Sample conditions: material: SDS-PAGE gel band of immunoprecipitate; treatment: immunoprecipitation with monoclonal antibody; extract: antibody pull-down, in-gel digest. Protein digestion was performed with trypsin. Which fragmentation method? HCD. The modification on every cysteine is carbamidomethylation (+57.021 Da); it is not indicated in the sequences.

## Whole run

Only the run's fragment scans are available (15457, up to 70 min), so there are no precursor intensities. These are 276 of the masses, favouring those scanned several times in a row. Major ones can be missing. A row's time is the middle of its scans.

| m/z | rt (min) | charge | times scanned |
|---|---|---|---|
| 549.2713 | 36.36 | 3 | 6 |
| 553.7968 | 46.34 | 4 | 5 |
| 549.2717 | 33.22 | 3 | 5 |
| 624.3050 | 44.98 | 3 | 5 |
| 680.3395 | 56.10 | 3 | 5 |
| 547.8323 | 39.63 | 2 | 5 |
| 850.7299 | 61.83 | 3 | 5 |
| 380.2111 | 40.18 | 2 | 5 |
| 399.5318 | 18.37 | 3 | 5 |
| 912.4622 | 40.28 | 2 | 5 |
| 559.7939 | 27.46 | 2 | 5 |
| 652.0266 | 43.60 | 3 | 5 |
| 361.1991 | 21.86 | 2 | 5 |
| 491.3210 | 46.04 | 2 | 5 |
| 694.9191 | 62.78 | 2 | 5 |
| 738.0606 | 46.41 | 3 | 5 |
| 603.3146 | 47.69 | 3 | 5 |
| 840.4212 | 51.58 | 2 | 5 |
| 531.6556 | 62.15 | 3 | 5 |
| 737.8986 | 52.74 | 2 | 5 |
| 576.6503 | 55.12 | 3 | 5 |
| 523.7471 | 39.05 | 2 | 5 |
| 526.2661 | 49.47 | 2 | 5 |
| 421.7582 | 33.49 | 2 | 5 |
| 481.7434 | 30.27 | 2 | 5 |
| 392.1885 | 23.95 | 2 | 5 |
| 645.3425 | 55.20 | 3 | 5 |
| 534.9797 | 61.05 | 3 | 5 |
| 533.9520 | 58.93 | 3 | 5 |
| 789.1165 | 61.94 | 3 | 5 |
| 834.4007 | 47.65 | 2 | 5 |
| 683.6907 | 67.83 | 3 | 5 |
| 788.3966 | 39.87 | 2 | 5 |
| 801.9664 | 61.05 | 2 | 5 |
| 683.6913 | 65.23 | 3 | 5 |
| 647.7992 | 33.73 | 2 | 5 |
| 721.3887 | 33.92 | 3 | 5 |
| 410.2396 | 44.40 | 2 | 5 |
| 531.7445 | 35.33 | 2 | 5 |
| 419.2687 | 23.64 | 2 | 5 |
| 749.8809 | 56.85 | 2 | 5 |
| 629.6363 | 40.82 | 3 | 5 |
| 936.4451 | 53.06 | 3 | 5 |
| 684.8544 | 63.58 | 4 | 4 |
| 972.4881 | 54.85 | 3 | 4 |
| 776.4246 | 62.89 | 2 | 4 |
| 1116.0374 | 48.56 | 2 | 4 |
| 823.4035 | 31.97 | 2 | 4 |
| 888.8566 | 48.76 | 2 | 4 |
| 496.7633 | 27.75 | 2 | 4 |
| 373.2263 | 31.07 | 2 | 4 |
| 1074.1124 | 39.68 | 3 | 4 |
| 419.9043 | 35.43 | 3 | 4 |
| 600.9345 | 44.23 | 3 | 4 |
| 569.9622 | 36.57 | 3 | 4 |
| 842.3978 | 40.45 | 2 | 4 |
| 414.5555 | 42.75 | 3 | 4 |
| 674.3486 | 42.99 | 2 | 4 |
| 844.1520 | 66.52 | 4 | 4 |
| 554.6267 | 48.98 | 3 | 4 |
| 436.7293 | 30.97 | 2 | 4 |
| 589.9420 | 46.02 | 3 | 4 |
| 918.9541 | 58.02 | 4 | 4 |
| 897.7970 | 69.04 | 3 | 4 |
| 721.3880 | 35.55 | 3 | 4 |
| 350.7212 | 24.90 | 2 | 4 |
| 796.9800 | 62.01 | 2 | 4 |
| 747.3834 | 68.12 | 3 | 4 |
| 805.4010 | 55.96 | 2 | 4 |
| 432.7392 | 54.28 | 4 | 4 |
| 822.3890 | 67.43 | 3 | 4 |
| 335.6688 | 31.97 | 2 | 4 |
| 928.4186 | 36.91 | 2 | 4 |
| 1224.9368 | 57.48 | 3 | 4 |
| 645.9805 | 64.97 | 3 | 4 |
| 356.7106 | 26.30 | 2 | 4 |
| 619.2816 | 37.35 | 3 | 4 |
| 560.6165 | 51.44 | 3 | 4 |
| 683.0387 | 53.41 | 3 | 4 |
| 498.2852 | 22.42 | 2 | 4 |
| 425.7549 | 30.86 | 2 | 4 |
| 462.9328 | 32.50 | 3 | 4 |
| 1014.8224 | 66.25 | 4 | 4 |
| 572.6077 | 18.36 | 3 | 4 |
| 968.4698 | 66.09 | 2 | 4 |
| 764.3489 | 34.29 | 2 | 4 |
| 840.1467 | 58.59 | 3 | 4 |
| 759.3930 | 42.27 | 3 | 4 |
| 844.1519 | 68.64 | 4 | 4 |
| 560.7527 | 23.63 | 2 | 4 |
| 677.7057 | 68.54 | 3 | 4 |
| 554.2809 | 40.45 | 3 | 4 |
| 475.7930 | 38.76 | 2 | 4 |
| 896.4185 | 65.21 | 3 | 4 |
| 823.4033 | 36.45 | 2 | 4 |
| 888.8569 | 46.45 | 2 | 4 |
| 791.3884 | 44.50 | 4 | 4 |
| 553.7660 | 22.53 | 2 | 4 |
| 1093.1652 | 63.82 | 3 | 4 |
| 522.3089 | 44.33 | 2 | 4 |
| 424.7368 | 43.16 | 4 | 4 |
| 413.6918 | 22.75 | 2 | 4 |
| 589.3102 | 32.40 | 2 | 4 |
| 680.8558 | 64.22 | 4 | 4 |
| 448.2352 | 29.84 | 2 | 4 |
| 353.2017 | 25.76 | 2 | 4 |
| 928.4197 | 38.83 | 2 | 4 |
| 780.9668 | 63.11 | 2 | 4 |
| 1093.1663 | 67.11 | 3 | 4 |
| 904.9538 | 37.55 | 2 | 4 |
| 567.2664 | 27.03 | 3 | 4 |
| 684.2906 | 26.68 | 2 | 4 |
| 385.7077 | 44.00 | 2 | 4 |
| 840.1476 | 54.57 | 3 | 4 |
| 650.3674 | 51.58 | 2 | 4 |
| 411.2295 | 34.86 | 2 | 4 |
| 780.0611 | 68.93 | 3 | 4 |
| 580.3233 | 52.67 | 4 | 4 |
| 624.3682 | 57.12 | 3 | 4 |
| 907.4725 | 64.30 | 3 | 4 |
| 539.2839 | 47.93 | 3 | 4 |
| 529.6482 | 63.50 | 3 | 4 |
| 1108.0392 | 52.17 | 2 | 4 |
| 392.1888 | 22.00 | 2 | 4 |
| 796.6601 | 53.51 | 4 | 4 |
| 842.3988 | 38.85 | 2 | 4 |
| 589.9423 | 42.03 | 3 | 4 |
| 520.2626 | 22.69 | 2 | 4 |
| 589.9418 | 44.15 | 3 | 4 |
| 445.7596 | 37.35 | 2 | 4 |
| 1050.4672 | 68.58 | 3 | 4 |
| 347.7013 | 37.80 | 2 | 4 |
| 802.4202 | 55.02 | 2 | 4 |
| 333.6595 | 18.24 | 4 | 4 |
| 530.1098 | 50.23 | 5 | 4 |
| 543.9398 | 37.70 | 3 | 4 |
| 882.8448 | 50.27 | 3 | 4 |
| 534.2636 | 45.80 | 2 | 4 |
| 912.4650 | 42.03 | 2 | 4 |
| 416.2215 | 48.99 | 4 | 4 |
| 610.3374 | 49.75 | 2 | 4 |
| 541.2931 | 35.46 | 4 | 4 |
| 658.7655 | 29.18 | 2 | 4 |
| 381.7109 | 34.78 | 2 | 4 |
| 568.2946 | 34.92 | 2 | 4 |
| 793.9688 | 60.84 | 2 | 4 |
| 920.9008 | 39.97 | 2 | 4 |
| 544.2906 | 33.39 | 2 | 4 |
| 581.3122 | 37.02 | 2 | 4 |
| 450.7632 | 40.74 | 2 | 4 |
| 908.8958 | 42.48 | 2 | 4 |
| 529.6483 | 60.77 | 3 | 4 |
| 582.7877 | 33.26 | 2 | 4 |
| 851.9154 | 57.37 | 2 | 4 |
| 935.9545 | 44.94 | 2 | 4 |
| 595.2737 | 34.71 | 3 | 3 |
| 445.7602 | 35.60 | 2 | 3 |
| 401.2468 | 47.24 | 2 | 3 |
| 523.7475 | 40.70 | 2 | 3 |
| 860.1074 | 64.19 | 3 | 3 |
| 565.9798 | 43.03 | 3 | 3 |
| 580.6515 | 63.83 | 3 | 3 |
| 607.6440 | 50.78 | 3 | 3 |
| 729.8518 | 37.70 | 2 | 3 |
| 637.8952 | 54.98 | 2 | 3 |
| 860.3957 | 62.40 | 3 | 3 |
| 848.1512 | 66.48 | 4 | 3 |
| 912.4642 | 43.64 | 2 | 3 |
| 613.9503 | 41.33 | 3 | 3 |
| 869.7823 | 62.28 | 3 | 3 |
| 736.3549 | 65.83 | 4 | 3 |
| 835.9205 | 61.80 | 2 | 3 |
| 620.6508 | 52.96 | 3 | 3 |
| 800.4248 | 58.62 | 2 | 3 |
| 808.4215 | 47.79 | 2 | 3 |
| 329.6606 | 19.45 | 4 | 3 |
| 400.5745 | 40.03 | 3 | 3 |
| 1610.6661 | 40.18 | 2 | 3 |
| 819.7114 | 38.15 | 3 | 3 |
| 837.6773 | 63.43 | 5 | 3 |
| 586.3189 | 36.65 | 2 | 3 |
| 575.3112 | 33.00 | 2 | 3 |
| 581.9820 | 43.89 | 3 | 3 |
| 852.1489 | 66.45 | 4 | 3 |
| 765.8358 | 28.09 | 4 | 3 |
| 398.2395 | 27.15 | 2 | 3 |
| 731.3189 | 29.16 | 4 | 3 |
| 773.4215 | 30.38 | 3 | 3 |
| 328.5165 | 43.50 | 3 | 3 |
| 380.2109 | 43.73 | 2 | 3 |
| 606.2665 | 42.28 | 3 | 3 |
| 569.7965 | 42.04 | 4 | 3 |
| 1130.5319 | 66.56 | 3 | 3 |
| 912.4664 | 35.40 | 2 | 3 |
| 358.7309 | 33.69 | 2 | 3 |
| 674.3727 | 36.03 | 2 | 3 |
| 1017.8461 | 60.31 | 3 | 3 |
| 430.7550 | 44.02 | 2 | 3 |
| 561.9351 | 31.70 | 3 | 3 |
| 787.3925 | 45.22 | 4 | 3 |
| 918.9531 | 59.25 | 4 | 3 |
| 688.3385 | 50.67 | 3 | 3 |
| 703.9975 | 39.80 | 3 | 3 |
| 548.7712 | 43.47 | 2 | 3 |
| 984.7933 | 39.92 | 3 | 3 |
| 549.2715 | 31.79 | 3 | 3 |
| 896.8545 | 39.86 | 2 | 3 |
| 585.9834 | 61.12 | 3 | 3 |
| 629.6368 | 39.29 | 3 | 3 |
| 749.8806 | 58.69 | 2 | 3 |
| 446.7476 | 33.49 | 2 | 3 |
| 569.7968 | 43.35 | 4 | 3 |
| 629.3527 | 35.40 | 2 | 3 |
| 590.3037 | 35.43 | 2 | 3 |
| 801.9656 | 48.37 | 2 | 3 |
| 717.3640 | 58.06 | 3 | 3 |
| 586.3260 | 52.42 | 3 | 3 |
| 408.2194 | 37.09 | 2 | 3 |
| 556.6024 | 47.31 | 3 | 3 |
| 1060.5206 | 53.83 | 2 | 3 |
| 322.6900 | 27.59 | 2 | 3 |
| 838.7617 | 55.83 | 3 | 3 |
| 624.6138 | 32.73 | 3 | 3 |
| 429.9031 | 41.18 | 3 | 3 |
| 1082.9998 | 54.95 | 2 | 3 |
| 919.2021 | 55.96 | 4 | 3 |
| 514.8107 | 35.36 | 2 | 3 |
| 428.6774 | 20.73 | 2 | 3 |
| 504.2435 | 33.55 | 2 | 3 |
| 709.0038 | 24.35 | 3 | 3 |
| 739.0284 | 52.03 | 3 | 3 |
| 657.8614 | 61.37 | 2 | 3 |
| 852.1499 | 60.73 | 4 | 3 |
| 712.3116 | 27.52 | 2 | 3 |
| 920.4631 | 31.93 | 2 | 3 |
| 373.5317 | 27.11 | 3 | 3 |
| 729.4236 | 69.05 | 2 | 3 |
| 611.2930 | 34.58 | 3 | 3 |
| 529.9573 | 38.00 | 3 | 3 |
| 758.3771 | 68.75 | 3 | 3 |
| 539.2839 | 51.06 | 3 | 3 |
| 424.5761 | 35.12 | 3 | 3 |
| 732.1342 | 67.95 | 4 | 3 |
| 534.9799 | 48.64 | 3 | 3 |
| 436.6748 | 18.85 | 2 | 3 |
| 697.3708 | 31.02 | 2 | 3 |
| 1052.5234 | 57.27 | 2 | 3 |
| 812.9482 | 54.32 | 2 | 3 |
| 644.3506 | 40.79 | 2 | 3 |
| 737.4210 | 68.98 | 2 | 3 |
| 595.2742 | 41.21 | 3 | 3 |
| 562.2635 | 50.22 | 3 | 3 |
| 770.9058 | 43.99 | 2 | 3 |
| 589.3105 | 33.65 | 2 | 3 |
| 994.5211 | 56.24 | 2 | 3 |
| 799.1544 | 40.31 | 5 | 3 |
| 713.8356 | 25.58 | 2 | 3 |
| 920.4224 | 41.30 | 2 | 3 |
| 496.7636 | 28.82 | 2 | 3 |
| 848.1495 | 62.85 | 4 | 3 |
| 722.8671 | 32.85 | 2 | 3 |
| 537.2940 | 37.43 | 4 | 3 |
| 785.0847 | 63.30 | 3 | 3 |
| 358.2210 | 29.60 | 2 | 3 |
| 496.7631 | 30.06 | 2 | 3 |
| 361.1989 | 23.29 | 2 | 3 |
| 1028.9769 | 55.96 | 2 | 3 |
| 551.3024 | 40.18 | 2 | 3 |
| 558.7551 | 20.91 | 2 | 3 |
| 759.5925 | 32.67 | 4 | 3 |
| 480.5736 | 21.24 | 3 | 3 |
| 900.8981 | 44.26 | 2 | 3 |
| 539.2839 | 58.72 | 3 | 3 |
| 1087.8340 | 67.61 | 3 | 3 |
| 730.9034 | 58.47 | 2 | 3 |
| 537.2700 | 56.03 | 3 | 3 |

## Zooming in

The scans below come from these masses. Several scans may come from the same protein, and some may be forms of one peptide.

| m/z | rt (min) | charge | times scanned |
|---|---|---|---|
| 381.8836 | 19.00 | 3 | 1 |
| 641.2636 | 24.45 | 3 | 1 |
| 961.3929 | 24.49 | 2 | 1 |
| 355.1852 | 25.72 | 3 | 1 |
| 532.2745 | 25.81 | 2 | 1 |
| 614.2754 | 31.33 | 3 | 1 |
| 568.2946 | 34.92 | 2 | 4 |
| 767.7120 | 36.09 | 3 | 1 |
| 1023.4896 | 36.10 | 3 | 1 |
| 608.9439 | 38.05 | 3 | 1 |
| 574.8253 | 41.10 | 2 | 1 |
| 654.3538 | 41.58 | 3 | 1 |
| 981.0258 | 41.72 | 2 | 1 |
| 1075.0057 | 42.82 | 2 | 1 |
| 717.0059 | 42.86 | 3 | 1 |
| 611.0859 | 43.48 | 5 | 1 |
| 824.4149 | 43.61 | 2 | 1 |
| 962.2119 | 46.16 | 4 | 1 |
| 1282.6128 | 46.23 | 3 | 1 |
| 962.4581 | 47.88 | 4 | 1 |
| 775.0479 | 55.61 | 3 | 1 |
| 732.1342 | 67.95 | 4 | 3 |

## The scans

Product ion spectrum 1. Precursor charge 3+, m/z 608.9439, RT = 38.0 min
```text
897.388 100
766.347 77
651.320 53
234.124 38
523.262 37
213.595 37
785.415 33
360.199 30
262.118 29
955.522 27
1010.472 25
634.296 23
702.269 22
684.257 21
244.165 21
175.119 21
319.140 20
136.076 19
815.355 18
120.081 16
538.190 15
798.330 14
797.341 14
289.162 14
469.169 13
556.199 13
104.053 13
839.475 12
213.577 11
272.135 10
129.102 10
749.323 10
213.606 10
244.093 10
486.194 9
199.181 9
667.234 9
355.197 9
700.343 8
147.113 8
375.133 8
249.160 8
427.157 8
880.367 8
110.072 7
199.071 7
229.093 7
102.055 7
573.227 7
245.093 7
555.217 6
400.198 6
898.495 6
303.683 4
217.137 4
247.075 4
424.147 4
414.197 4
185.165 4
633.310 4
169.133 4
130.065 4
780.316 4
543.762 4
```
Ion assignments:
897.388 → y7
766.347 → y6
651.320 → y5
523.262 → y4
360.199 → y3
1010.472 → y8
634.296 → y5-NH3
702.269 → b7
684.257 → b7-H2O
175.119 → y1
136.076 → Y immonium
815.355 → b8
798.330 → b8-NH3
797.341 → b8-H2O
289.162 → y2
469.169 → b5-NH3
556.199 → b6-NH3
104.053 → M immonium
272.135 → y2-NH3
749.323 → y6-NH3
244.093 → internal-DQ
486.194 → b5
375.133 → internal-MDQ
880.367 → y7-NH3
229.093 → internal-GGN
102.055 → E immonium
573.227 → b6
555.217 → b6-H2O
247.075 → internal-MD
What it could be:
1. QEGGNSELIMDQYANR | high
Protein: A-kinase anchor protein 11 (AKAP11, Q9UKA4, Homo sapiens)

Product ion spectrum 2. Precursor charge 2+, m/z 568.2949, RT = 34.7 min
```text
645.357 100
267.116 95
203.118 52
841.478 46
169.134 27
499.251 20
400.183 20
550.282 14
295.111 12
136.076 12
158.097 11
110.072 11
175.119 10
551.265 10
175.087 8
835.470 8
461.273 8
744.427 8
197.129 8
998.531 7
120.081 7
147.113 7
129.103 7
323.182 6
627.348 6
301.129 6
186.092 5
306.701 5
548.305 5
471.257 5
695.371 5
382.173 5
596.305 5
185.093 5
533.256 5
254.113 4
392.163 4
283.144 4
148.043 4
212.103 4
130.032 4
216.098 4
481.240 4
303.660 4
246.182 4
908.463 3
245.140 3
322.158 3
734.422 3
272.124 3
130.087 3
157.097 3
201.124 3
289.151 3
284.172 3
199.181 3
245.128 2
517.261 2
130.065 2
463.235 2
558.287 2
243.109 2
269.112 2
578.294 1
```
Ion assignments:
645.357 → y6
267.116 → a2
841.478 → y8
169.134 → internal-PV-CO
499.251 → internal-PSSQV
400.183 → internal-PSSQ
295.111 → b2
461.273 → y4
744.427 → y7
197.129 → internal-PV
120.081 → F immonium
147.113 → y1
129.103 → y1-H2O
323.182 → y6++
627.348 → y6-H2O
548.305 → y5
596.305 → internal-PVPSSQ
185.093 → internal-PS
254.113 → internal-PSS-H2O
392.163 → b3
216.098 → internal-SQ
246.182 → y2
272.124 → internal-PSS
130.087 → y1-NH3
157.097 → internal-PS-CO
245.128 → internal-FP
What it could be:
1. M(ox)FPVPSSQVK | high
Protein: A-kinase anchor protein 11 (AKAP11, Q9UKA4, Homo sapiens)

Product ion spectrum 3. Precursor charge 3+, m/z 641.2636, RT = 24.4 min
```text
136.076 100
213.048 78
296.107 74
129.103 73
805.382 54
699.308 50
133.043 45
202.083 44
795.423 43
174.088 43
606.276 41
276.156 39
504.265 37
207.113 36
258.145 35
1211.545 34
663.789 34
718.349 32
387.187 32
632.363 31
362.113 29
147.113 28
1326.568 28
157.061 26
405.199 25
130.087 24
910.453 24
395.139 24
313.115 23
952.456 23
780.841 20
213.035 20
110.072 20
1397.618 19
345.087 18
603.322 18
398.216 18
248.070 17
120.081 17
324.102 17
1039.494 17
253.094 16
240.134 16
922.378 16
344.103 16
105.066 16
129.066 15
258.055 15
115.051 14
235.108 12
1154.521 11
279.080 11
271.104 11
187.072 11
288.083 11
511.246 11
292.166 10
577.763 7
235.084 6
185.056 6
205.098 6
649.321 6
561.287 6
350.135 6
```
Ion assignments:
136.076 → Y immonium
296.107 → internal-CY-CO
129.103 → y1-H2O
699.308 → y12++
133.043 → C(cam) immonium
202.083 → b2
795.423 → y6
174.088 → a2
606.276 → y10++
276.156 → y2
504.265 → y4
207.113 → internal-YA-CO
258.145 → y2-H2O
1211.545 → y10
663.789 → y11++
387.187 → y3-H2O
632.363 → y5
362.113 → b3
147.113 → y1
1326.568 → y11
405.199 → y3
130.087 → y1-NH3
910.453 → y7
395.139 → internal-CYA
780.841 → y13++
1397.618 → y12
345.087 → b3-NH3
398.216 → y6++
248.070 → internal-SC
324.102 → internal-CY
1039.494 → y8
344.103 → b3-H2O
235.108 → internal-YA
1154.521 → y9
187.072 → internal-AD
288.083 → internal-DGD
511.246 → y8-H2O++
292.166 → internal-YK
577.763 → y9++
185.056 → b2-NH3
350.135 → internal-YAD
What it could be:
1. NSCYADGDEDYKVEEK | high
Protein: A-kinase anchor protein 11 (AKAP11, Q9UKA4, Homo sapiens)

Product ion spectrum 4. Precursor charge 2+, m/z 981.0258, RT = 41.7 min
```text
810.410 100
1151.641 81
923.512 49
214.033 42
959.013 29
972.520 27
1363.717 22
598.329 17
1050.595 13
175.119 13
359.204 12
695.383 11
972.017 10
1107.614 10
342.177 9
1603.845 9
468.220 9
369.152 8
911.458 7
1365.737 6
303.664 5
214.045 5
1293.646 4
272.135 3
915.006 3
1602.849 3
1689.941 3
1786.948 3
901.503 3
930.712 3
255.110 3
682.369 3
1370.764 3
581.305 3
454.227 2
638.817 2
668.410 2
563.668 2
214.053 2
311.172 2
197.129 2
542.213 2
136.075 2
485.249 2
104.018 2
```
Ion assignments:
810.410 → b7
1151.641 → y11
923.512 → y17++
972.520 → precursor-NH3++
1363.717 → y13
598.329 → b5
1050.595 → y10
175.119 → y1
359.204 → y3
695.383 → b6
972.017 → precursor-H2O++
342.177 → y3-NH3
468.220 → b4-NH3
369.152 → b3-NH3
911.458 → b8
1293.646 → b12
272.135 → b2
915.006 → y17-NH3++
1602.849 → b15
1786.948 → b17
255.110 → b2-NH3
682.369 → y13++
581.305 → b5-NH3
638.817 → b12-NH3++
668.410 → y6
197.129 → internal-VP
485.249 → b4
What it could be:
1. DRNVIPDTPPSTPLVPSR | high
Protein: A-kinase anchor protein 11 (AKAP11, Q9UKA4, Homo sapiens)

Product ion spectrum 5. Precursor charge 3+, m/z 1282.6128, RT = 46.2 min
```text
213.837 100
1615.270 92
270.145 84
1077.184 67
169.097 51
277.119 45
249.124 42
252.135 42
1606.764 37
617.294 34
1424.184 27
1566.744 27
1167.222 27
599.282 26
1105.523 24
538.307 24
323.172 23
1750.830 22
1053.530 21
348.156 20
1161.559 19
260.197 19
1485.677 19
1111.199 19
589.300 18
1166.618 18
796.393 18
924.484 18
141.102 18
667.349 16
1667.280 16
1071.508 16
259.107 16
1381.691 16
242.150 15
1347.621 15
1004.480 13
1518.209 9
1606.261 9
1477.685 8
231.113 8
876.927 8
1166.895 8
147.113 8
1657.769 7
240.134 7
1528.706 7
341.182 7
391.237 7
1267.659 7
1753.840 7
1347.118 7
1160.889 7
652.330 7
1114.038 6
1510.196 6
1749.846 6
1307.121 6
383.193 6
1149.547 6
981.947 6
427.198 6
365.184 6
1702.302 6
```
Ion assignments:
1615.270 → y29++
270.145 → internal-PAT
169.097 → internal-AP
277.119 → b2
249.124 → a2
252.135 → internal-PAT-H2O
1606.764 → y29-NH3++
617.294 → b6
1424.184 → y25++
1566.744 → y28++
1167.222 → y32+++ isotope
599.282 → b6-H2O
538.307 → y4
1053.530 → y8
348.156 → b3
260.197 → y2
589.300 → a6
1166.618 → y9
796.393 → y6
924.484 → y7
141.102 → internal-AP-CO
667.349 → y5
259.107 → b2-H2O
1381.691 → y11
1347.621 → b13
1518.209 → y27++
1606.261 → y29-H2O++
876.927 → y14++
1166.895 → y32+++
147.113 → y1
240.134 → internal-APA
341.182 → internal-APAT
391.237 → y3
1267.659 → y10
1749.846 → y32++
1307.121 → y23++
383.193 → internal-TPPS
427.198 → b4-H2O
What it could be:
1. EFAPATPPSTPHNSSVGSLSENEQNTIEKEEFMLK | high
Protein: A-kinase anchor protein 11 (AKAP11, Q9UKA4, Homo sapiens)

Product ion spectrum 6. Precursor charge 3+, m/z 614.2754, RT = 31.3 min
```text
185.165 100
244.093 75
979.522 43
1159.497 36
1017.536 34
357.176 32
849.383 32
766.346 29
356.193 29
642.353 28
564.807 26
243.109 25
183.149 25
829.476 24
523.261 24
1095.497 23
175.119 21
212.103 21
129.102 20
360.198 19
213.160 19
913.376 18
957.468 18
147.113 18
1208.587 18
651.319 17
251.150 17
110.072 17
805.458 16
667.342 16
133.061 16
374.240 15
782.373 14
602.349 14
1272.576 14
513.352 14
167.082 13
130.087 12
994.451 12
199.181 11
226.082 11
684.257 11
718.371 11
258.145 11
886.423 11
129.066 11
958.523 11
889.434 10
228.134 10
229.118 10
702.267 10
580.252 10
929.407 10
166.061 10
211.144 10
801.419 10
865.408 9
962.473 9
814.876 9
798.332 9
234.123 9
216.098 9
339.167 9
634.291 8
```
Against scan 1, the neutral mass is about 15.99 Da heavier. The peaks in common include scan 1's b7, y1, y3, y4, y5 and y6. Shifted by that mass: that scan's y7 to 913.376.
Ion assignments:
849.383 → y7-CH4SO
766.346 → y6
523.261 → y4
175.119 → y1
360.198 → y3
913.376 → y7
651.319 → y5
684.257 → b7-H2O
702.267 → b7
962.473 → y8-CH4SO
798.332 → b8-NH3
634.291 → y5-NH3
What it could be:
1. QEGGNSELIM(ox)DQYANR | fairly high
Protein: A-kinase anchor protein 11 (AKAP11, Q9UKA4, Homo sapiens)
Probable co-eluting peptide: VINQILTEM(ox)DGM(ox)STKK/3 at m/z 613.98, with y1 147.113, b2 213.160, y6 667.342, y7 782.373, y8 929.407, y10 1159.497, y11 1272.576

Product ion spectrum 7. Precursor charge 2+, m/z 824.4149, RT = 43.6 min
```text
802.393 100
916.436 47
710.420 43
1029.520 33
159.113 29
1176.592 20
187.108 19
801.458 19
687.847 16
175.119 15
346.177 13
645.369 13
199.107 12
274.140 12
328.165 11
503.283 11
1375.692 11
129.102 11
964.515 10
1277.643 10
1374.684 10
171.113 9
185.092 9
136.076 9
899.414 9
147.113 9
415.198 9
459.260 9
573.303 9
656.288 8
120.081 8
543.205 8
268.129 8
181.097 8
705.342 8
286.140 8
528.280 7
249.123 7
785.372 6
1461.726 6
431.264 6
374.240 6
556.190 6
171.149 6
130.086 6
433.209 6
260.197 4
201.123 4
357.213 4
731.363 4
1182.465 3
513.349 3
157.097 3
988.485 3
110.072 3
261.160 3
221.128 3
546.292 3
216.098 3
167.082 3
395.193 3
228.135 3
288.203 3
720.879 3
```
Ion assignments:
802.393 → y7
916.436 → y8
1029.520 → y9
159.113 → a2
1176.592 → y10
187.108 → b2
687.847 → y12++
346.177 → internal-PTF
199.107 → internal-PT
274.140 → b3
328.165 → internal-PTF-H2O
503.283 → y4
1375.692 → y12 isotope
129.102 → y1-H2O
1277.643 → y11
1374.684 → y12
171.113 → internal-PT-CO
185.092 → internal-SP
899.414 → y8-NH3
147.113 → y1
459.260 → internal-PTFL
573.303 → internal-PTFLN
656.288 → internal-PSDENL
120.081 → F immonium
543.205 → internal-PSDEN
268.129 → internal-SPT-H2O
181.097 → internal-PT-H2O
705.342 → y6
286.140 → internal-SPT
249.123 → internal-TF
785.372 → y7-NH3
1461.726 → y13
374.240 → y3
130.086 → y1-NH3
433.209 → internal-SPTF
260.197 → y2
357.213 → y3-NH3
731.363 → y13++
157.097 → internal-SP-CO
261.160 → internal-FL
221.128 → internal-TF-CO
167.082 → internal-SP-H2O
228.135 → internal-LN
What it could be:
1. SVSPTFLNPSDENLK | high
Protein: A-kinase anchor protein 11 (AKAP11, Q9UKA4, Homo sapiens)

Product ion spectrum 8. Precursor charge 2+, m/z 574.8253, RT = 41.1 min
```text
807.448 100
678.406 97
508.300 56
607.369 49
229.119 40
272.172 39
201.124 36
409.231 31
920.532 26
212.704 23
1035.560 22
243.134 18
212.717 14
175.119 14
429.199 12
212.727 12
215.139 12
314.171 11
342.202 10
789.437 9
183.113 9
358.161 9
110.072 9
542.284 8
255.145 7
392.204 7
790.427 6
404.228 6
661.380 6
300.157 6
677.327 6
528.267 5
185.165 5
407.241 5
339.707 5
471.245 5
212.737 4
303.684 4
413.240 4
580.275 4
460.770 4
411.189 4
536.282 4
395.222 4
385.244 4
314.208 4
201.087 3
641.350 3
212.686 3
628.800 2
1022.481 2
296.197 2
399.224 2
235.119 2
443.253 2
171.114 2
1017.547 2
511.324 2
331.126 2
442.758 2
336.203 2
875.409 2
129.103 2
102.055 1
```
Ion assignments:
807.448 → y7
678.406 → y6
508.300 → y4
607.369 → y5
229.119 → b2
272.172 → y2
201.124 → a2
409.231 → y3
920.532 → y8
1035.560 → y9
243.134 → internal-IE
175.119 → y1
429.199 → internal-DIEA
215.139 → internal-IE-CO
314.171 → internal-IEA
342.202 → b3
789.437 → y7-H2O
358.161 → internal-DIE
110.072 → H immonium
542.284 → b5
255.145 → y2-NH3
392.204 → y3-NH3
790.427 → y7-NH3
404.228 → y7++
661.380 → y6-NH3
300.157 → internal-EAV
407.241 → internal-AVVH
339.707 → y6++
471.245 → b4
413.240 → internal-IEAV
460.770 → y8++
395.222 → y7-H2O++
314.208 → a3
201.087 → internal-EA
641.350 → b6
399.224 → internal-EAVV
235.119 → internal-HP
443.253 → a4
171.114 → internal-AV
1017.547 → y9-H2O
336.203 → internal-VVH
102.055 → E immonium
What it could be:
1. LDIEAVVHPR | high
Protein: A-kinase anchor protein 11 (AKAP11, Q9UKA4, Homo sapiens)

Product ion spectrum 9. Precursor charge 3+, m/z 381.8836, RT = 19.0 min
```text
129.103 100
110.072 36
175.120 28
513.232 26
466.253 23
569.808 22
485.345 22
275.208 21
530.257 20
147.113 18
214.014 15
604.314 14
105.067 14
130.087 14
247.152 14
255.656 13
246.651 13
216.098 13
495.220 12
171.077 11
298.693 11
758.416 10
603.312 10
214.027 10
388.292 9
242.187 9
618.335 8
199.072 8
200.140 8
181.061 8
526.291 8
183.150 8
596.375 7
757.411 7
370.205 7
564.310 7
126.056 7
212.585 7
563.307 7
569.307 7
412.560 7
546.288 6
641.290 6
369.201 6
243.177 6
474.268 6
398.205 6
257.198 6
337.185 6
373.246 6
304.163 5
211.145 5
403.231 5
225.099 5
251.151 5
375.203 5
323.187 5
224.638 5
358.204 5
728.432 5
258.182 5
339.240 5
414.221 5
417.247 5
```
Ion assignments:
129.103 → y1-H2O
513.232 → b5-H2O
485.345 → y4
275.208 → y2
147.113 → y1
130.087 → y1-NH3
298.693 → y5-NH3++
388.292 → y3
199.072 → b2-H2O
596.375 → y5-NH3
641.290 → b6-H2O
243.177 → y4++
398.205 → b4-H2O
257.198 → y2-H2O
728.432 → y6
258.182 → y2-NH3
339.240 → internal-PLK
What it could be:
1. ESAKDQPLKK | high
Protein: A-kinase anchor protein 11 (AKAP11, Q9UKA4, Homo sapiens)
Probable co-eluting peptide: SQAPSHRPPPPGHR/4 at m/z 380.95, with y1 175.120, b2 216.098, y3 369.201, y4 466.253, y5 563.307, y7 757.411

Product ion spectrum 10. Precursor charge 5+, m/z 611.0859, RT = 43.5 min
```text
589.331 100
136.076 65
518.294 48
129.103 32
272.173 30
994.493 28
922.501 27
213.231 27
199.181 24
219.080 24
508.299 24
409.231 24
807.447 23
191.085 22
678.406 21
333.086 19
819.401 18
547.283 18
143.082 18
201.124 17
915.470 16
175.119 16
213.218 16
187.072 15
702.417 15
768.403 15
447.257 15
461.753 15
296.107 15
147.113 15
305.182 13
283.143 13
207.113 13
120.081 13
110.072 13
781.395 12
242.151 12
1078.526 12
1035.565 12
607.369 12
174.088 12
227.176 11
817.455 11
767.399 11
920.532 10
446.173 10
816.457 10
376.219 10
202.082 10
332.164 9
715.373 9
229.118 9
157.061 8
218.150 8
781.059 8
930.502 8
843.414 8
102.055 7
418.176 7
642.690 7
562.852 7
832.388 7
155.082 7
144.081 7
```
Compared with scan 8, this peptide measures about 1902.76 Da heavier. The peaks in common include that scan's y2, y3, y4, y5, y6, y7, y8 and y9.
Ion assignments:
136.076 → Y immonium
272.173 → y2
508.299 → y4
409.231 → y3
807.447 → y7
678.406 → y6
819.401 → y21+++
175.119 → y1
110.072 → H immonium
781.395 → y20+++ isotope
1035.565 → y9
607.369 → y5
174.088 → a2
817.455 → y14++
920.532 → y8
202.082 → b2
781.059 → y20+++
102.055 → E immonium
What it could be:
1. NSCYADGDEDYKVEEKLDIEAVVHPR | high
Protein: A-kinase anchor protein 11 (AKAP11, Q9UKA4, Homo sapiens)

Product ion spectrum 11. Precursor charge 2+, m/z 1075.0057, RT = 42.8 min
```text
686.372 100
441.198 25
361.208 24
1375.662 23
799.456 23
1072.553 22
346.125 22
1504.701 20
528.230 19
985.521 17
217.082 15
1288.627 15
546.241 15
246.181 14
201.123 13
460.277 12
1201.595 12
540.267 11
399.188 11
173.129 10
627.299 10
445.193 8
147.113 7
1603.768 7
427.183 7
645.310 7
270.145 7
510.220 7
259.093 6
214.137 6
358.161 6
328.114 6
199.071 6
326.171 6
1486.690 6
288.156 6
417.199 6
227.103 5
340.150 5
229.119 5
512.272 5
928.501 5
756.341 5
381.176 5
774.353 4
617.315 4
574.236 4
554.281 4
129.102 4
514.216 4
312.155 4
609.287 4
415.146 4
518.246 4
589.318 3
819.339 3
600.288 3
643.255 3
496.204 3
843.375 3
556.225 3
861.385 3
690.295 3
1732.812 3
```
Ion assignments:
686.372 → y6
441.198 → internal-PEVD
361.208 → y3
1375.662 → y13
799.456 → y7
1072.553 → y10
346.125 → internal-SEE
1504.701 → y14
528.230 → b5-H2O
985.521 → y9
217.082 → internal-SE
1288.627 → y12
546.241 → b5
246.181 → y2
201.123 → b2
460.277 → y4
1201.595 → y11
540.267 → internal-PEVDV
399.188 → b4-H2O
173.129 → a2
627.299 → b6-H2O
445.193 → internal-SEEV
147.113 → y1
1603.768 → y15
645.310 → b6
270.145 → b3-H2O
259.093 → internal-EE
358.161 → internal-EEV
328.114 → internal-SEE-H2O
199.071 → internal-SE-H2O
326.171 → internal-PEV
1486.690 → y14-H2O
288.156 → b3
417.199 → b4
227.103 → internal-PE
340.150 → internal-EEV-H2O
229.119 → internal-EV
928.501 → y8
756.341 → b7-H2O
774.353 → b7
617.315 → a6
129.102 → y1-H2O
518.246 → a5
589.318 → y5
843.375 → b8-H2O
861.385 → b8
1732.812 → y16
What it could be:
1. SLSEEVESSESGELPEVDVK | high
Protein: A-kinase anchor protein 11 (AKAP11, Q9UKA4, Homo sapiens)

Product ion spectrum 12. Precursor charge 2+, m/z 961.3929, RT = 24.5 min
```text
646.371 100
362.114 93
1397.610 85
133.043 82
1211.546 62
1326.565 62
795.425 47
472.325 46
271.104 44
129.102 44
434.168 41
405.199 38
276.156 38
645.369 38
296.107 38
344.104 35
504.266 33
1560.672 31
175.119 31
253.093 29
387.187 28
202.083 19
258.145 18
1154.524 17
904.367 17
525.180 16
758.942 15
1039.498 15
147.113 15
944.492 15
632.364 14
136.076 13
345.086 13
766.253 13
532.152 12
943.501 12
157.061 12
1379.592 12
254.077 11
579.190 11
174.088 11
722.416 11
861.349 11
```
Same neutral mass as scan 3, in a different charge state and at about the same time. Recurring here: scan 3's y4, y5, y6, y8, y9, y10, y11 and y12.
Ion assignments:
362.114 → b3
1397.610 → y12
133.043 → C(cam) immonium
1211.546 → y10
1326.565 → y11
795.425 → y6
129.102 → y1-H2O
405.199 → y3
276.156 → y2
344.104 → b3-H2O
504.266 → y4
1560.672 → y13
387.187 → y3-H2O
202.083 → b2
258.145 → y2-H2O
1154.524 → y9
904.367 → y15++
525.180 → b4
1039.498 → y8
147.113 → y1
632.364 → y5
136.076 → Y immonium
345.086 → b3-NH3
1379.592 → y12-H2O
579.190 → b5-NH3
174.088 → a2
What it could be:
1. NSCYADGDEDYKVEEK | high
Protein: A-kinase anchor protein 11 (AKAP11, Q9UKA4, Homo sapiens)

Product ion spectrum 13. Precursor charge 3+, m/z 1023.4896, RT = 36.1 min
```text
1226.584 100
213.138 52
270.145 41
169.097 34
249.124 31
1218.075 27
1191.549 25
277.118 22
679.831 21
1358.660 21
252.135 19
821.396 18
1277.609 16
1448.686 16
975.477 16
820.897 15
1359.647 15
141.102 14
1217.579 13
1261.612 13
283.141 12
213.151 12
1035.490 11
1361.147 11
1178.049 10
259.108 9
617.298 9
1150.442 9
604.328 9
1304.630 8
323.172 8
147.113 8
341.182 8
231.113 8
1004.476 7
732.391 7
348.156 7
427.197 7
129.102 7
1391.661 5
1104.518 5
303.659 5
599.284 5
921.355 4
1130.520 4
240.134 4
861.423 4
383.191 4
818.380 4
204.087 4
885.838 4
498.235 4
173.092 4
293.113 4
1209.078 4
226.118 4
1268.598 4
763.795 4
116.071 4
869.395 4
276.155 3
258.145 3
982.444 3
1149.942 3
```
Relative to scan 5, this peptide measures about 777.37 Da lighter. Recurring here: scan 5's b2, b3, b6 and y1. Shifted by that mass, divided by the ion's charge: scan 5's y8 to 276.155 (y2 here), y11 to 604.328 (y5 here), y25++ to 1035.490 (y19++ here), y28++ to 1178.049 (y22++ here), y29++ to 1226.584 (y23++ here).
Ion assignments:
1226.584 → y23++
270.145 → internal-PAT
169.097 → internal-AP
249.124 → a2
1218.075 → y23-NH3++
1191.549 → y10
277.118 → b2
252.135 → internal-PAT-H2O
1448.686 → y13
975.477 → y8
141.102 → internal-AP-CO
1217.579 → y23-H2O++
1035.490 → y19++
1361.147 → y26++
1178.049 → y22++
259.108 → b2-H2O
617.298 → b6
604.328 → y5
1304.630 → y11
147.113 → y1
341.182 → internal-APAT
732.391 → y6
348.156 → b3
427.197 → b4-H2O
129.102 → y1-H2O
1391.661 → y12
1104.518 → y9
599.284 → b6-H2O
240.134 → internal-APA
861.423 → y7
383.191 → internal-TPPS
498.235 → b5-H2O
173.092 → internal-AT
1268.598 → y24-NH3++
276.155 → y2
258.145 → y2-H2O
What it could be:
1. EFAPATPPSTPHNSSVGSLSENEQNTIEK | high
Protein: A-kinase anchor protein 11 (AKAP11, Q9UKA4, Homo sapiens)

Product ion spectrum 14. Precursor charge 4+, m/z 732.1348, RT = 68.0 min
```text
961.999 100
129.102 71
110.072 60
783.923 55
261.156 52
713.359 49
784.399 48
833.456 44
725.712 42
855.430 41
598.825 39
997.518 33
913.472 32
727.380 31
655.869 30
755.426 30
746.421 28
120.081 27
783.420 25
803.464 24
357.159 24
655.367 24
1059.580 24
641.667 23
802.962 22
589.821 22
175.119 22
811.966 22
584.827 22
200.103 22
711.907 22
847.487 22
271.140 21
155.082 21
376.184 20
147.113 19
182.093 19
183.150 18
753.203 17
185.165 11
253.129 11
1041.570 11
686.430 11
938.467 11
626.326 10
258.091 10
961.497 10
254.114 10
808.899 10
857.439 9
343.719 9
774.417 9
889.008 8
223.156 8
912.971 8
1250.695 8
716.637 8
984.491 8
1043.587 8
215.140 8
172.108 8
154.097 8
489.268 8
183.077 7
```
Ion assignments:
129.102 → y1-H2O
110.072 → H immonium
261.156 → y2
713.359 → y6
784.399 → y7
855.430 → y8
598.825 → b11++
655.869 → b12++ isotope
755.426 → b14++
746.421 → b14-H2O++
120.081 → F immonium
803.464 → b15-NH3++
655.367 → b12++
1059.580 → b10
802.962 → b15-H2O++
589.821 → b11-H2O++
811.966 → b15++
711.907 → b13++
847.487 → b16++
376.184 → y3
147.113 → y1
1041.570 → b10-H2O
938.467 → y9-CH4SO
626.326 → y5
808.899 → y15++
857.439 → y24+++
774.417 → b7
889.008 → b17-H2O++
984.491 → y18++
489.268 → y4
What it could be:
1. KVQFAEALATHILSLATEM(ox)AASHLDNK | high
Protein: A-kinase anchor protein 11 (AKAP11, Q9UKA4, Homo sapiens)

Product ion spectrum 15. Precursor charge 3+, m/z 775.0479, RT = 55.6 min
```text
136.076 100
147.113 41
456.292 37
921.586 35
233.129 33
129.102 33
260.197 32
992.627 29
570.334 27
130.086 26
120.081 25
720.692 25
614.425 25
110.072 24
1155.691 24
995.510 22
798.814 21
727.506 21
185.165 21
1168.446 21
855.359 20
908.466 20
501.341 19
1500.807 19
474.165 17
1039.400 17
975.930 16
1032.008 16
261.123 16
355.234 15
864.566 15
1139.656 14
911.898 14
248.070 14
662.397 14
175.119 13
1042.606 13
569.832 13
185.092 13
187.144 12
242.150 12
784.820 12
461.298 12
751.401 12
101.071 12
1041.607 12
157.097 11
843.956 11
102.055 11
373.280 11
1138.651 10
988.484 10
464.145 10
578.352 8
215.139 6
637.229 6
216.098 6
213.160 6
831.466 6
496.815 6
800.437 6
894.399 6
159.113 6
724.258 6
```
Ion assignments:
136.076 → Y immonium
147.113 → y1
921.586 → y8
233.129 → a2
129.102 → y1-H2O
260.197 → y2
992.627 → y9
130.086 → y1-NH3
720.692 → y19+++
614.425 → y5
110.072 → H immonium
1155.691 → y10
798.814 → b14++
727.506 → y6
1168.446 → b10
855.359 → b15++
501.341 → y4
1500.807 → y13
474.165 → internal-PSCE
1039.400 → b9
975.930 → b17++
1032.008 → y18++
261.123 → b2
355.234 → internal-LIQ
864.566 → y7
1139.656 → y10-NH3 isotope
911.898 → b16++
248.070 → internal-SC
569.832 → y10-NH3++
185.092 → internal-PS
187.144 → y3++
242.150 → internal-IQ
461.298 → y8++
101.071 → Q immonium
157.097 → internal-PS-CO
843.956 → y15++
102.055 → E immonium
373.280 → y3
1138.651 → y10-NH3
988.484 → y17++
464.145 → internal-SCES
578.352 → y10++
637.229 → b5
496.815 → y9++
800.437 → y14++
724.258 → b6
What it could be:
1. YPSCESVTDEYAGHLIQILK | high
Protein: A-kinase anchor protein 11 (AKAP11, Q9UKA4, Homo sapiens)

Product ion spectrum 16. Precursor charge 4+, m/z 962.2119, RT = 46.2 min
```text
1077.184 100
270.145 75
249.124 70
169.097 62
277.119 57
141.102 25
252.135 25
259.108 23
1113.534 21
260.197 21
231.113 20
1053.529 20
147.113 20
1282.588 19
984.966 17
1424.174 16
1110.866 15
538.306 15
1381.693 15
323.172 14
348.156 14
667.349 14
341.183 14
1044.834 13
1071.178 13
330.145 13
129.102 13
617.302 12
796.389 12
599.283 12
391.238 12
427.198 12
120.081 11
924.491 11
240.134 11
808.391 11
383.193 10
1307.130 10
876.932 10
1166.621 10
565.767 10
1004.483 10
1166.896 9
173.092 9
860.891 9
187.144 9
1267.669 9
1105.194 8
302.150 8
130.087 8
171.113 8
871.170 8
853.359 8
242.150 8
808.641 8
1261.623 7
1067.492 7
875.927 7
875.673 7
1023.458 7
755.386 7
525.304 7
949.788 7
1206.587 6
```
The same neutral mass as scan 5, at another charge and at about the same time. The peaks in common include scan 5's y8, y9, y10, y11, y14++, y23++, y25++ and y32+++.
Ion assignments:
1077.184 → y29+++
270.145 → internal-PAT
249.124 → a2
169.097 → internal-AP
277.119 → b2
141.102 → internal-AP-CO
252.135 → internal-PAT-H2O
259.108 → b2-H2O
1113.534 → y19++
260.197 → y2
1053.529 → y8
147.113 → y1
984.966 → y16++
1424.174 → y25++
1110.866 → y30+++
538.306 → y4
1381.693 → y11
348.156 → b3
667.349 → y5
341.183 → internal-APAT
1044.834 → y28+++
330.145 → b3-H2O
129.102 → y1-H2O
617.302 → internal-PPSTPH
796.389 → y6
599.283 → b6-H2O
391.238 → y3
427.198 → b4-H2O
120.081 → F immonium
924.491 → y7
240.134 → internal-APA
383.193 → internal-TPPS
1307.130 → y23++
876.932 → y14++
1166.621 → y9
1166.896 → y32+++
173.092 → internal-AT
1267.669 → y10
130.087 → y1-NH3
755.386 → y12++
949.788 → y25+++
1206.587 → y21++
What it could be:
1. EFAPATPPSTPHNSSVGSLSENEQNTIEKEEFMLK | high
Protein: A-kinase anchor protein 11 (AKAP11, Q9UKA4, Homo sapiens)

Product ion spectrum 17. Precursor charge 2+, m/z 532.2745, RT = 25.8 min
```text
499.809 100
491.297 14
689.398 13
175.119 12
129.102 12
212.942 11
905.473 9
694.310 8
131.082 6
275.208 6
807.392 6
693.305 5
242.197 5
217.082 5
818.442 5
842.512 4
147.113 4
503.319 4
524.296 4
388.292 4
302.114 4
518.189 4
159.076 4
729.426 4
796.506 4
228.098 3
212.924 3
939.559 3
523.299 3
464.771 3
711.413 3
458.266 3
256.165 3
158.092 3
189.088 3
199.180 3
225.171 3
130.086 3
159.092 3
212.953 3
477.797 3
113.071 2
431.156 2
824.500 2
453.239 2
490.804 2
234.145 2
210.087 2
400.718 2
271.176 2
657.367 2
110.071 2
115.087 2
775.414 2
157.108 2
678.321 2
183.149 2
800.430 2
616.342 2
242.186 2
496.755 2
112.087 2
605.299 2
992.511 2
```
Ion assignments:
689.398 → y5
129.102 → y1-H2O
905.473 → y7
131.082 → a2
275.208 → y2
818.442 → y6
147.113 → y1
503.319 → y4
388.292 → y3
518.189 → internal-SEWD
159.076 → b2
228.098 → b3-H2O
130.086 → y1-NH3
159.092 → W immonium
431.156 → internal-EWD
453.239 → y7++
400.718 → y6-H2O++
800.430 → y6-H2O
496.755 → y8++
992.511 → y8
What it could be:
1. ASSEWDIKK | high
Protein: A-kinase anchor protein 11 (AKAP11, Q9UKA4, Homo sapiens)

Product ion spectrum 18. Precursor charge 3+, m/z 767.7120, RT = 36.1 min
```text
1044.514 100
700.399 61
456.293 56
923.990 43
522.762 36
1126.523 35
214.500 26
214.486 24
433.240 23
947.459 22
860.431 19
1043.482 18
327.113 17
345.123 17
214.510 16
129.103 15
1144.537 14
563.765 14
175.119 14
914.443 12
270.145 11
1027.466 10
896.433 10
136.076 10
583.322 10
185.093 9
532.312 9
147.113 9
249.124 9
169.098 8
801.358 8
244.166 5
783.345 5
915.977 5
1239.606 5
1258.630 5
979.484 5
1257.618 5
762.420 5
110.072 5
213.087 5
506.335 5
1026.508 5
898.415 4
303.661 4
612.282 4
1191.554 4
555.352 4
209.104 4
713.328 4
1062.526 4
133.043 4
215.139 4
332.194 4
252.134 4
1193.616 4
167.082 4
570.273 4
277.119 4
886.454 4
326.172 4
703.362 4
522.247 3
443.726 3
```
Ion assignments:
1044.514 → y10
700.399 → y7
522.762 → y10++
1126.523 → b11-H2O
433.240 → y4
947.459 → y9
860.431 → y8
1043.482 → b10
327.113 → internal-PSC-H2O
345.123 → internal-PSC
129.103 → y1-H2O
1144.537 → b11
563.765 → b11-H2O++
914.443 → b9
270.145 → b3-CH4SO
896.433 → b9-H2O
185.093 → internal-PS
532.312 → y5
147.113 → y1
169.098 → b2-H2O
801.358 → b8
783.345 → b8-H2O
1239.606 → b12-H2O
1258.630 → y12
979.484 → b10-CH4SO
1257.618 → b12
110.072 → H immonium
1026.508 → y10-H2O
612.282 → internal-PSCPAV
133.043 → C(cam) immonium
215.139 → internal-TL
332.194 → y3
1193.616 → b12-CH4SO
167.082 → internal-PS-H2O
570.273 → b5
522.247 → b10++
What it could be:
1. VSM(ox)VHGSSLETLPSCPAVTGQK | high
Protein: A-kinase anchor protein 11 (AKAP11, Q9UKA4, Homo sapiens)

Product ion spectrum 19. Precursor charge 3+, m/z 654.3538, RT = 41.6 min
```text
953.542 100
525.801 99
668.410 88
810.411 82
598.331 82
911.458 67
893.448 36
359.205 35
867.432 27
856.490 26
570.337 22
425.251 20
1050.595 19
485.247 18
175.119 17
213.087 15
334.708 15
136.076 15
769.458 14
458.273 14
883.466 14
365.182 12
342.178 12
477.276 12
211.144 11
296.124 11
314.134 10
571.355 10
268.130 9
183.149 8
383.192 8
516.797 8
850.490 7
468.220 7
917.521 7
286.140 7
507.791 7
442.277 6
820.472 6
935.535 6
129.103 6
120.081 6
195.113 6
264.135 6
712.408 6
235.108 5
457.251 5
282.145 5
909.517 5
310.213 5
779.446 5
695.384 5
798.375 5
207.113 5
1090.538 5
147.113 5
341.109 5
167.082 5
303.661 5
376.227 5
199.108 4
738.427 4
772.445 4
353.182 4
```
Same neutral mass as scan 4, in a different charge state and at about the same time. Recurring here: that scan's b5, b6, b7, b8, y1, y3, y6 and y10.
Ion assignments:
953.542 → y9
525.801 → y10++
668.410 → y6
810.411 → b7
598.331 → b5
911.458 → b8
893.448 → b8-H2O
359.205 → y3
856.490 → y8
570.337 → a5
1050.595 → y10
485.247 → b4
175.119 → y1
213.087 → internal-PD
334.708 → y6++
769.458 → y7
458.273 → y4
883.466 → a8
342.178 → y3-NH3
477.276 → y9++
211.144 → internal-IP
296.124 → internal-PDT-H2O
314.134 → internal-PDT
571.355 → y5
268.130 → internal-PST-H2O
183.149 → internal-IP-CO
383.192 → internal-TPPS
516.797 → y10-H2O++
468.220 → b4-NH3
286.140 → internal-PST
935.535 → y9-H2O
195.113 → internal-PP
264.135 → internal-PPS-H2O
457.251 → a4
282.145 → internal-PPS
310.213 → internal-VIP
695.384 → b6
376.227 → y7-H2O++
199.108 → internal-TP
What it could be:
1. DRNVIPDTPPSTPLVPSR | high
Protein: A-kinase anchor protein 11 (AKAP11, Q9UKA4, Homo sapiens)

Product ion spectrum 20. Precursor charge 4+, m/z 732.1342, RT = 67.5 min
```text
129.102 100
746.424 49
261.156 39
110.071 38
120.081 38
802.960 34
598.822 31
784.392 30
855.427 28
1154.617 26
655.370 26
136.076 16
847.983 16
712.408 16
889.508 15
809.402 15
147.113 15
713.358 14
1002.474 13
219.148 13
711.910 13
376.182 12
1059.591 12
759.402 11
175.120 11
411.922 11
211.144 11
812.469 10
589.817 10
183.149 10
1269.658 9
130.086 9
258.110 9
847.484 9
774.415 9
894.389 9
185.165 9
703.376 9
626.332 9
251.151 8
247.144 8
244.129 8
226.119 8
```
The same precursor as scan 14 and at about the same time. Shared peaks include that scan's b16++, y1, y2, y3, y5, y6, y7 and y8.
Ion assignments:
129.102 → y1-H2O
746.424 → b14-H2O++
261.156 → y2
110.071 → H immonium
120.081 → F immonium
802.960 → b15-H2O++
598.822 → b11++
784.392 → y7
855.427 → y8
655.370 → b12++
847.983 → b16++ isotope
712.408 → b13++ isotope
147.113 → y1
713.358 → y6
1002.474 → y9
711.910 → b13++
376.182 → y3
1059.591 → b10
211.144 → b2-NH3
589.817 → b11-H2O++
130.086 → y1-NH3
847.484 → b16++
774.415 → b7
703.376 → b6
626.332 → y5
251.151 → internal-HI
244.129 → y2-NH3
What it could be:
1. KVQFAEALATHILSLATEM(ox)AASHLDNK | high
Protein: A-kinase anchor protein 11 (AKAP11, Q9UKA4, Homo sapiens)

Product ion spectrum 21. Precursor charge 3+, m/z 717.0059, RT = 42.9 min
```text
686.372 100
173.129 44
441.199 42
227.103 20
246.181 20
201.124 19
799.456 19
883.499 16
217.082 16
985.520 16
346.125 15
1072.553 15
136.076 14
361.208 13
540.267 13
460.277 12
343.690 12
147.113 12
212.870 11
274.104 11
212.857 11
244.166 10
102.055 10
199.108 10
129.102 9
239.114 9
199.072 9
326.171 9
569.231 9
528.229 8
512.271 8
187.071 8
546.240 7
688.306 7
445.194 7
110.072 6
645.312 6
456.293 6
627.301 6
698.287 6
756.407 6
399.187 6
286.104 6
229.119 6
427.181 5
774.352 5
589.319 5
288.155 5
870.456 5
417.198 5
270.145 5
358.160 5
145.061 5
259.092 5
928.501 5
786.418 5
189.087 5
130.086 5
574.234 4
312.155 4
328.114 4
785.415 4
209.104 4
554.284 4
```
The same neutral mass as scan 11, in a different charge state and at about the same time. The peaks in common include scan 11's y3, y4, y5, y6, y7, y8, y9 and y10.
Ion assignments:
686.372 → y6
173.129 → a2
441.199 → internal-PEVD
227.103 → internal-PE
246.181 → y2
201.124 → b2
799.456 → y7
217.082 → internal-SE
985.520 → y9
346.125 → internal-SEE
1072.553 → y10
361.208 → y3
540.267 → internal-PEVDV
460.277 → y4
343.690 → y6++
147.113 → y1
274.104 → internal-ESG
102.055 → E immonium
199.108 → internal-PE-CO
129.102 → y1-H2O
199.072 → internal-SE-H2O
326.171 → internal-PEV
528.229 → b5-H2O
187.071 → internal-GE
546.240 → b5
445.194 → internal-SEEV
645.312 → b6
627.301 → b6-H2O
399.187 → b4-H2O
229.119 → internal-EV
774.352 → b7
589.319 → y5
288.155 → b3
417.198 → b4
270.145 → b3-H2O
358.160 → internal-EEV
145.061 → internal-SG
259.092 → internal-EE
928.501 → y8
189.087 → internal-SE-CO
130.086 → y1-NH3
328.114 → internal-SEE-H2O
What it could be:
1. SLSEEVESSESGELPEVDVK | high
Protein: A-kinase anchor protein 11 (AKAP11, Q9UKA4, Homo sapiens)

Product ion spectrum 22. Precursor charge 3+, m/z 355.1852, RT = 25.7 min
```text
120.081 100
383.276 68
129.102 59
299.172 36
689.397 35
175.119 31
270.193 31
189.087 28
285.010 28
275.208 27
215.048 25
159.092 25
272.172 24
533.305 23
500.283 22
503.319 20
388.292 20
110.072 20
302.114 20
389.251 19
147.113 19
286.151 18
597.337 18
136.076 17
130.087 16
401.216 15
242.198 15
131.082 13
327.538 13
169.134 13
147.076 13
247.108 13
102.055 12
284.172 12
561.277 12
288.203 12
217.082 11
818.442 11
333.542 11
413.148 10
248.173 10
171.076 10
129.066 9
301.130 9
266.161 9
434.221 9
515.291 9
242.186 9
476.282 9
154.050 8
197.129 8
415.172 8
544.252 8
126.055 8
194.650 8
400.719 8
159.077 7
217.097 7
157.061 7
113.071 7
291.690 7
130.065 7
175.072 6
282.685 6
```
The same neutral mass as scan 17, at another charge and at about the same time. Recurring here: scan 17's b2, y1, y2, y3, y4, y5 and y6.
Ion assignments:
129.102 → y1-H2O
689.397 → y5
275.208 → y2
159.092 → W immonium
503.319 → y4
388.292 → y3
147.113 → y1
130.087 → y1-NH3
401.216 → y6-NH3++
131.082 → a2
102.055 → E immonium
818.442 → y6
194.650 → y3++
400.719 → y6-H2O++
159.077 → b2
What it could be:
1. ASSEWDIKK | high
Protein: A-kinase anchor protein 11 (AKAP11, Q9UKA4, Homo sapiens)
Probable co-eluting peptide: RILM(ox)GSTLR/3 at m/z 354.87, with y1 175.119, b2 270.193, y2 288.203, b3 383.276, y3 389.251, y4 476.282, y5 533.305

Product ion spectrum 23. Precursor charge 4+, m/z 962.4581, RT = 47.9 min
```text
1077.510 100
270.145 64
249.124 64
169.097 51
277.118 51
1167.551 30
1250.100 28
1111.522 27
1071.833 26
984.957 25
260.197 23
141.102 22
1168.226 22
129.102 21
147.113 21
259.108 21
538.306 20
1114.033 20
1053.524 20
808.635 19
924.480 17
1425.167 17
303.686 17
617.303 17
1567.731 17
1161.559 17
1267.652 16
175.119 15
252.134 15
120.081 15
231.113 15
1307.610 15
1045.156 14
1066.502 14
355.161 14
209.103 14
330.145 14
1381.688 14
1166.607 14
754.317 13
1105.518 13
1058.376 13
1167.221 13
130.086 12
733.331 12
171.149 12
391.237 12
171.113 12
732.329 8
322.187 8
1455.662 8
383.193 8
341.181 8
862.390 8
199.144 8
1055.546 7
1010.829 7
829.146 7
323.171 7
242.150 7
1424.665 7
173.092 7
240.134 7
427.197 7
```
Relative to scan 16, this peptide measures about 0.98 Da heavier. Recurring here: that scan's y3, y4, y7, y8, y9, y10, y11 and y16++. Shifted by that mass, divided by the ion's charge: scan 16's y23++ to 1307.610, y25++ to 1424.665, y28+++ to 1045.156, y29+++ to 1077.510, y32+++ to 1167.221.
Ion assignments:
1077.510 → y29+++
270.145 → internal-PAT
249.124 → a2
169.097 → internal-AP
277.118 → b2
1167.551 → y32+++ isotope
1250.100 → y22++
984.957 → y16++
260.197 → y2
141.102 → internal-AP-CO
129.102 → y1-H2O
147.113 → y1
259.108 → b2-H2O
538.306 → y4
1053.524 → y8
924.480 → y7
1425.167 → y25++ isotope
617.303 → internal-PPSTPH
1267.652 → y10
252.134 → internal-PAT-H2O
120.081 → F immonium
1307.610 → y23++
1045.156 → y28+++
330.145 → b3-H2O
1381.688 → y11
1166.607 → y9
1167.221 → y32+++
130.086 → y1-NH3
391.237 → y3
383.193 → internal-TPPS
341.181 → internal-APAT
1424.665 → y25++
173.092 → internal-AT
240.134 → internal-APA
427.197 → b4-H2O
What it could be:
1. EFAPATPPSTPHN(deam)SSVGSLSENEQNTIEKEEFMLK | medium
2. EFAPATPPSTPHNSSVGSLSEN(deam)EQNTIEKEEFMLK | very low
3. EFAPATPPSTPHNSSVGSLSENEQNTIEKEEFMLK at M+1 | very low
Protein: A-kinase anchor protein 11 (AKAP11, Q9UKA4, Homo sapiens)

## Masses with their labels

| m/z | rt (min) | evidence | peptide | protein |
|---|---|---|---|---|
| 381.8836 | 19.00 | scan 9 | ESAKDQPLKK | AKAP11 |
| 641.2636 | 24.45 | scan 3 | NSCYADGDEDYKVEEK | AKAP11 |
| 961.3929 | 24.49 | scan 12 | NSCYADGDEDYKVEEK | AKAP11 |
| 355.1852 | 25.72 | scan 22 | ASSEWDIKK | AKAP11 |
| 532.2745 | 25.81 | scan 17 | ASSEWDIKK | AKAP11 |
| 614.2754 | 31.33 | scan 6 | QEGGNSELIM(ox)DQYANR | AKAP11 |
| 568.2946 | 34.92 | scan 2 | M(ox)FPVPSSQVK | AKAP11 |
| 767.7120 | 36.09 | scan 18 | VSM(ox)VHGSSLETLPSCPAVTGQK | AKAP11 |
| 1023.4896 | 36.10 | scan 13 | EFAPATPPSTPHNSSVGSLSENEQNTIEK | AKAP11 |
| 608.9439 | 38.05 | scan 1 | QEGGNSELIMDQYANR | AKAP11 |
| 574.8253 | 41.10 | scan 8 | LDIEAVVHPR | AKAP11 |
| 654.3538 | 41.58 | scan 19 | DRNVIPDTPPSTPLVPSR | AKAP11 |
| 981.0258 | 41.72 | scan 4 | DRNVIPDTPPSTPLVPSR | AKAP11 |
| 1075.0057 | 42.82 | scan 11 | SLSEEVESSESGELPEVDVK | AKAP11 |
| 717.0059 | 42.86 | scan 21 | SLSEEVESSESGELPEVDVK | AKAP11 |
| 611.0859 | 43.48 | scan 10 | NSCYADGDEDYKVEEKLDIEAVVHPR | AKAP11 |
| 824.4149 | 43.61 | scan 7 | SVSPTFLNPSDENLK | AKAP11 |
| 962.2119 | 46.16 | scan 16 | EFAPATPPSTPHNSSVGSLSENEQNTIEKEEFMLK | AKAP11 |
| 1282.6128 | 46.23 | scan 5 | EFAPATPPSTPHNSSVGSLSENEQNTIEKEEFMLK | AKAP11 |
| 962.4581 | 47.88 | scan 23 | EFAPATPPSTPHN(deam)SSVGSLSENEQNTIEKEEFMLK (modification uncertain) | AKAP11 |
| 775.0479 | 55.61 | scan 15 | YPSCESVTDEYAGHLIQILK | AKAP11 |
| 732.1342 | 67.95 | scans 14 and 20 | KVQFAEALATHILSLATEM(ox)AASHLDNK | AKAP11 |

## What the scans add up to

- Scans 1, 2, 3, 4, 5, 6, 7, 8, 9, 10, 11, 12, 13, 14, 15, 16, 17, 18, 19, 20, 21, 22 and 23: 15 peptides of A-kinase anchor protein 11 (AKAP11, Q9UKA4, Homo sapiens). These scans cover residues 1012-1033, 1038-1047, 1093-1119, 1131-1165, 1169-1188, 1195-1221, 1240-1254, 1288-1313, 1335-1370 and 1395-1404 of its 1901 residues.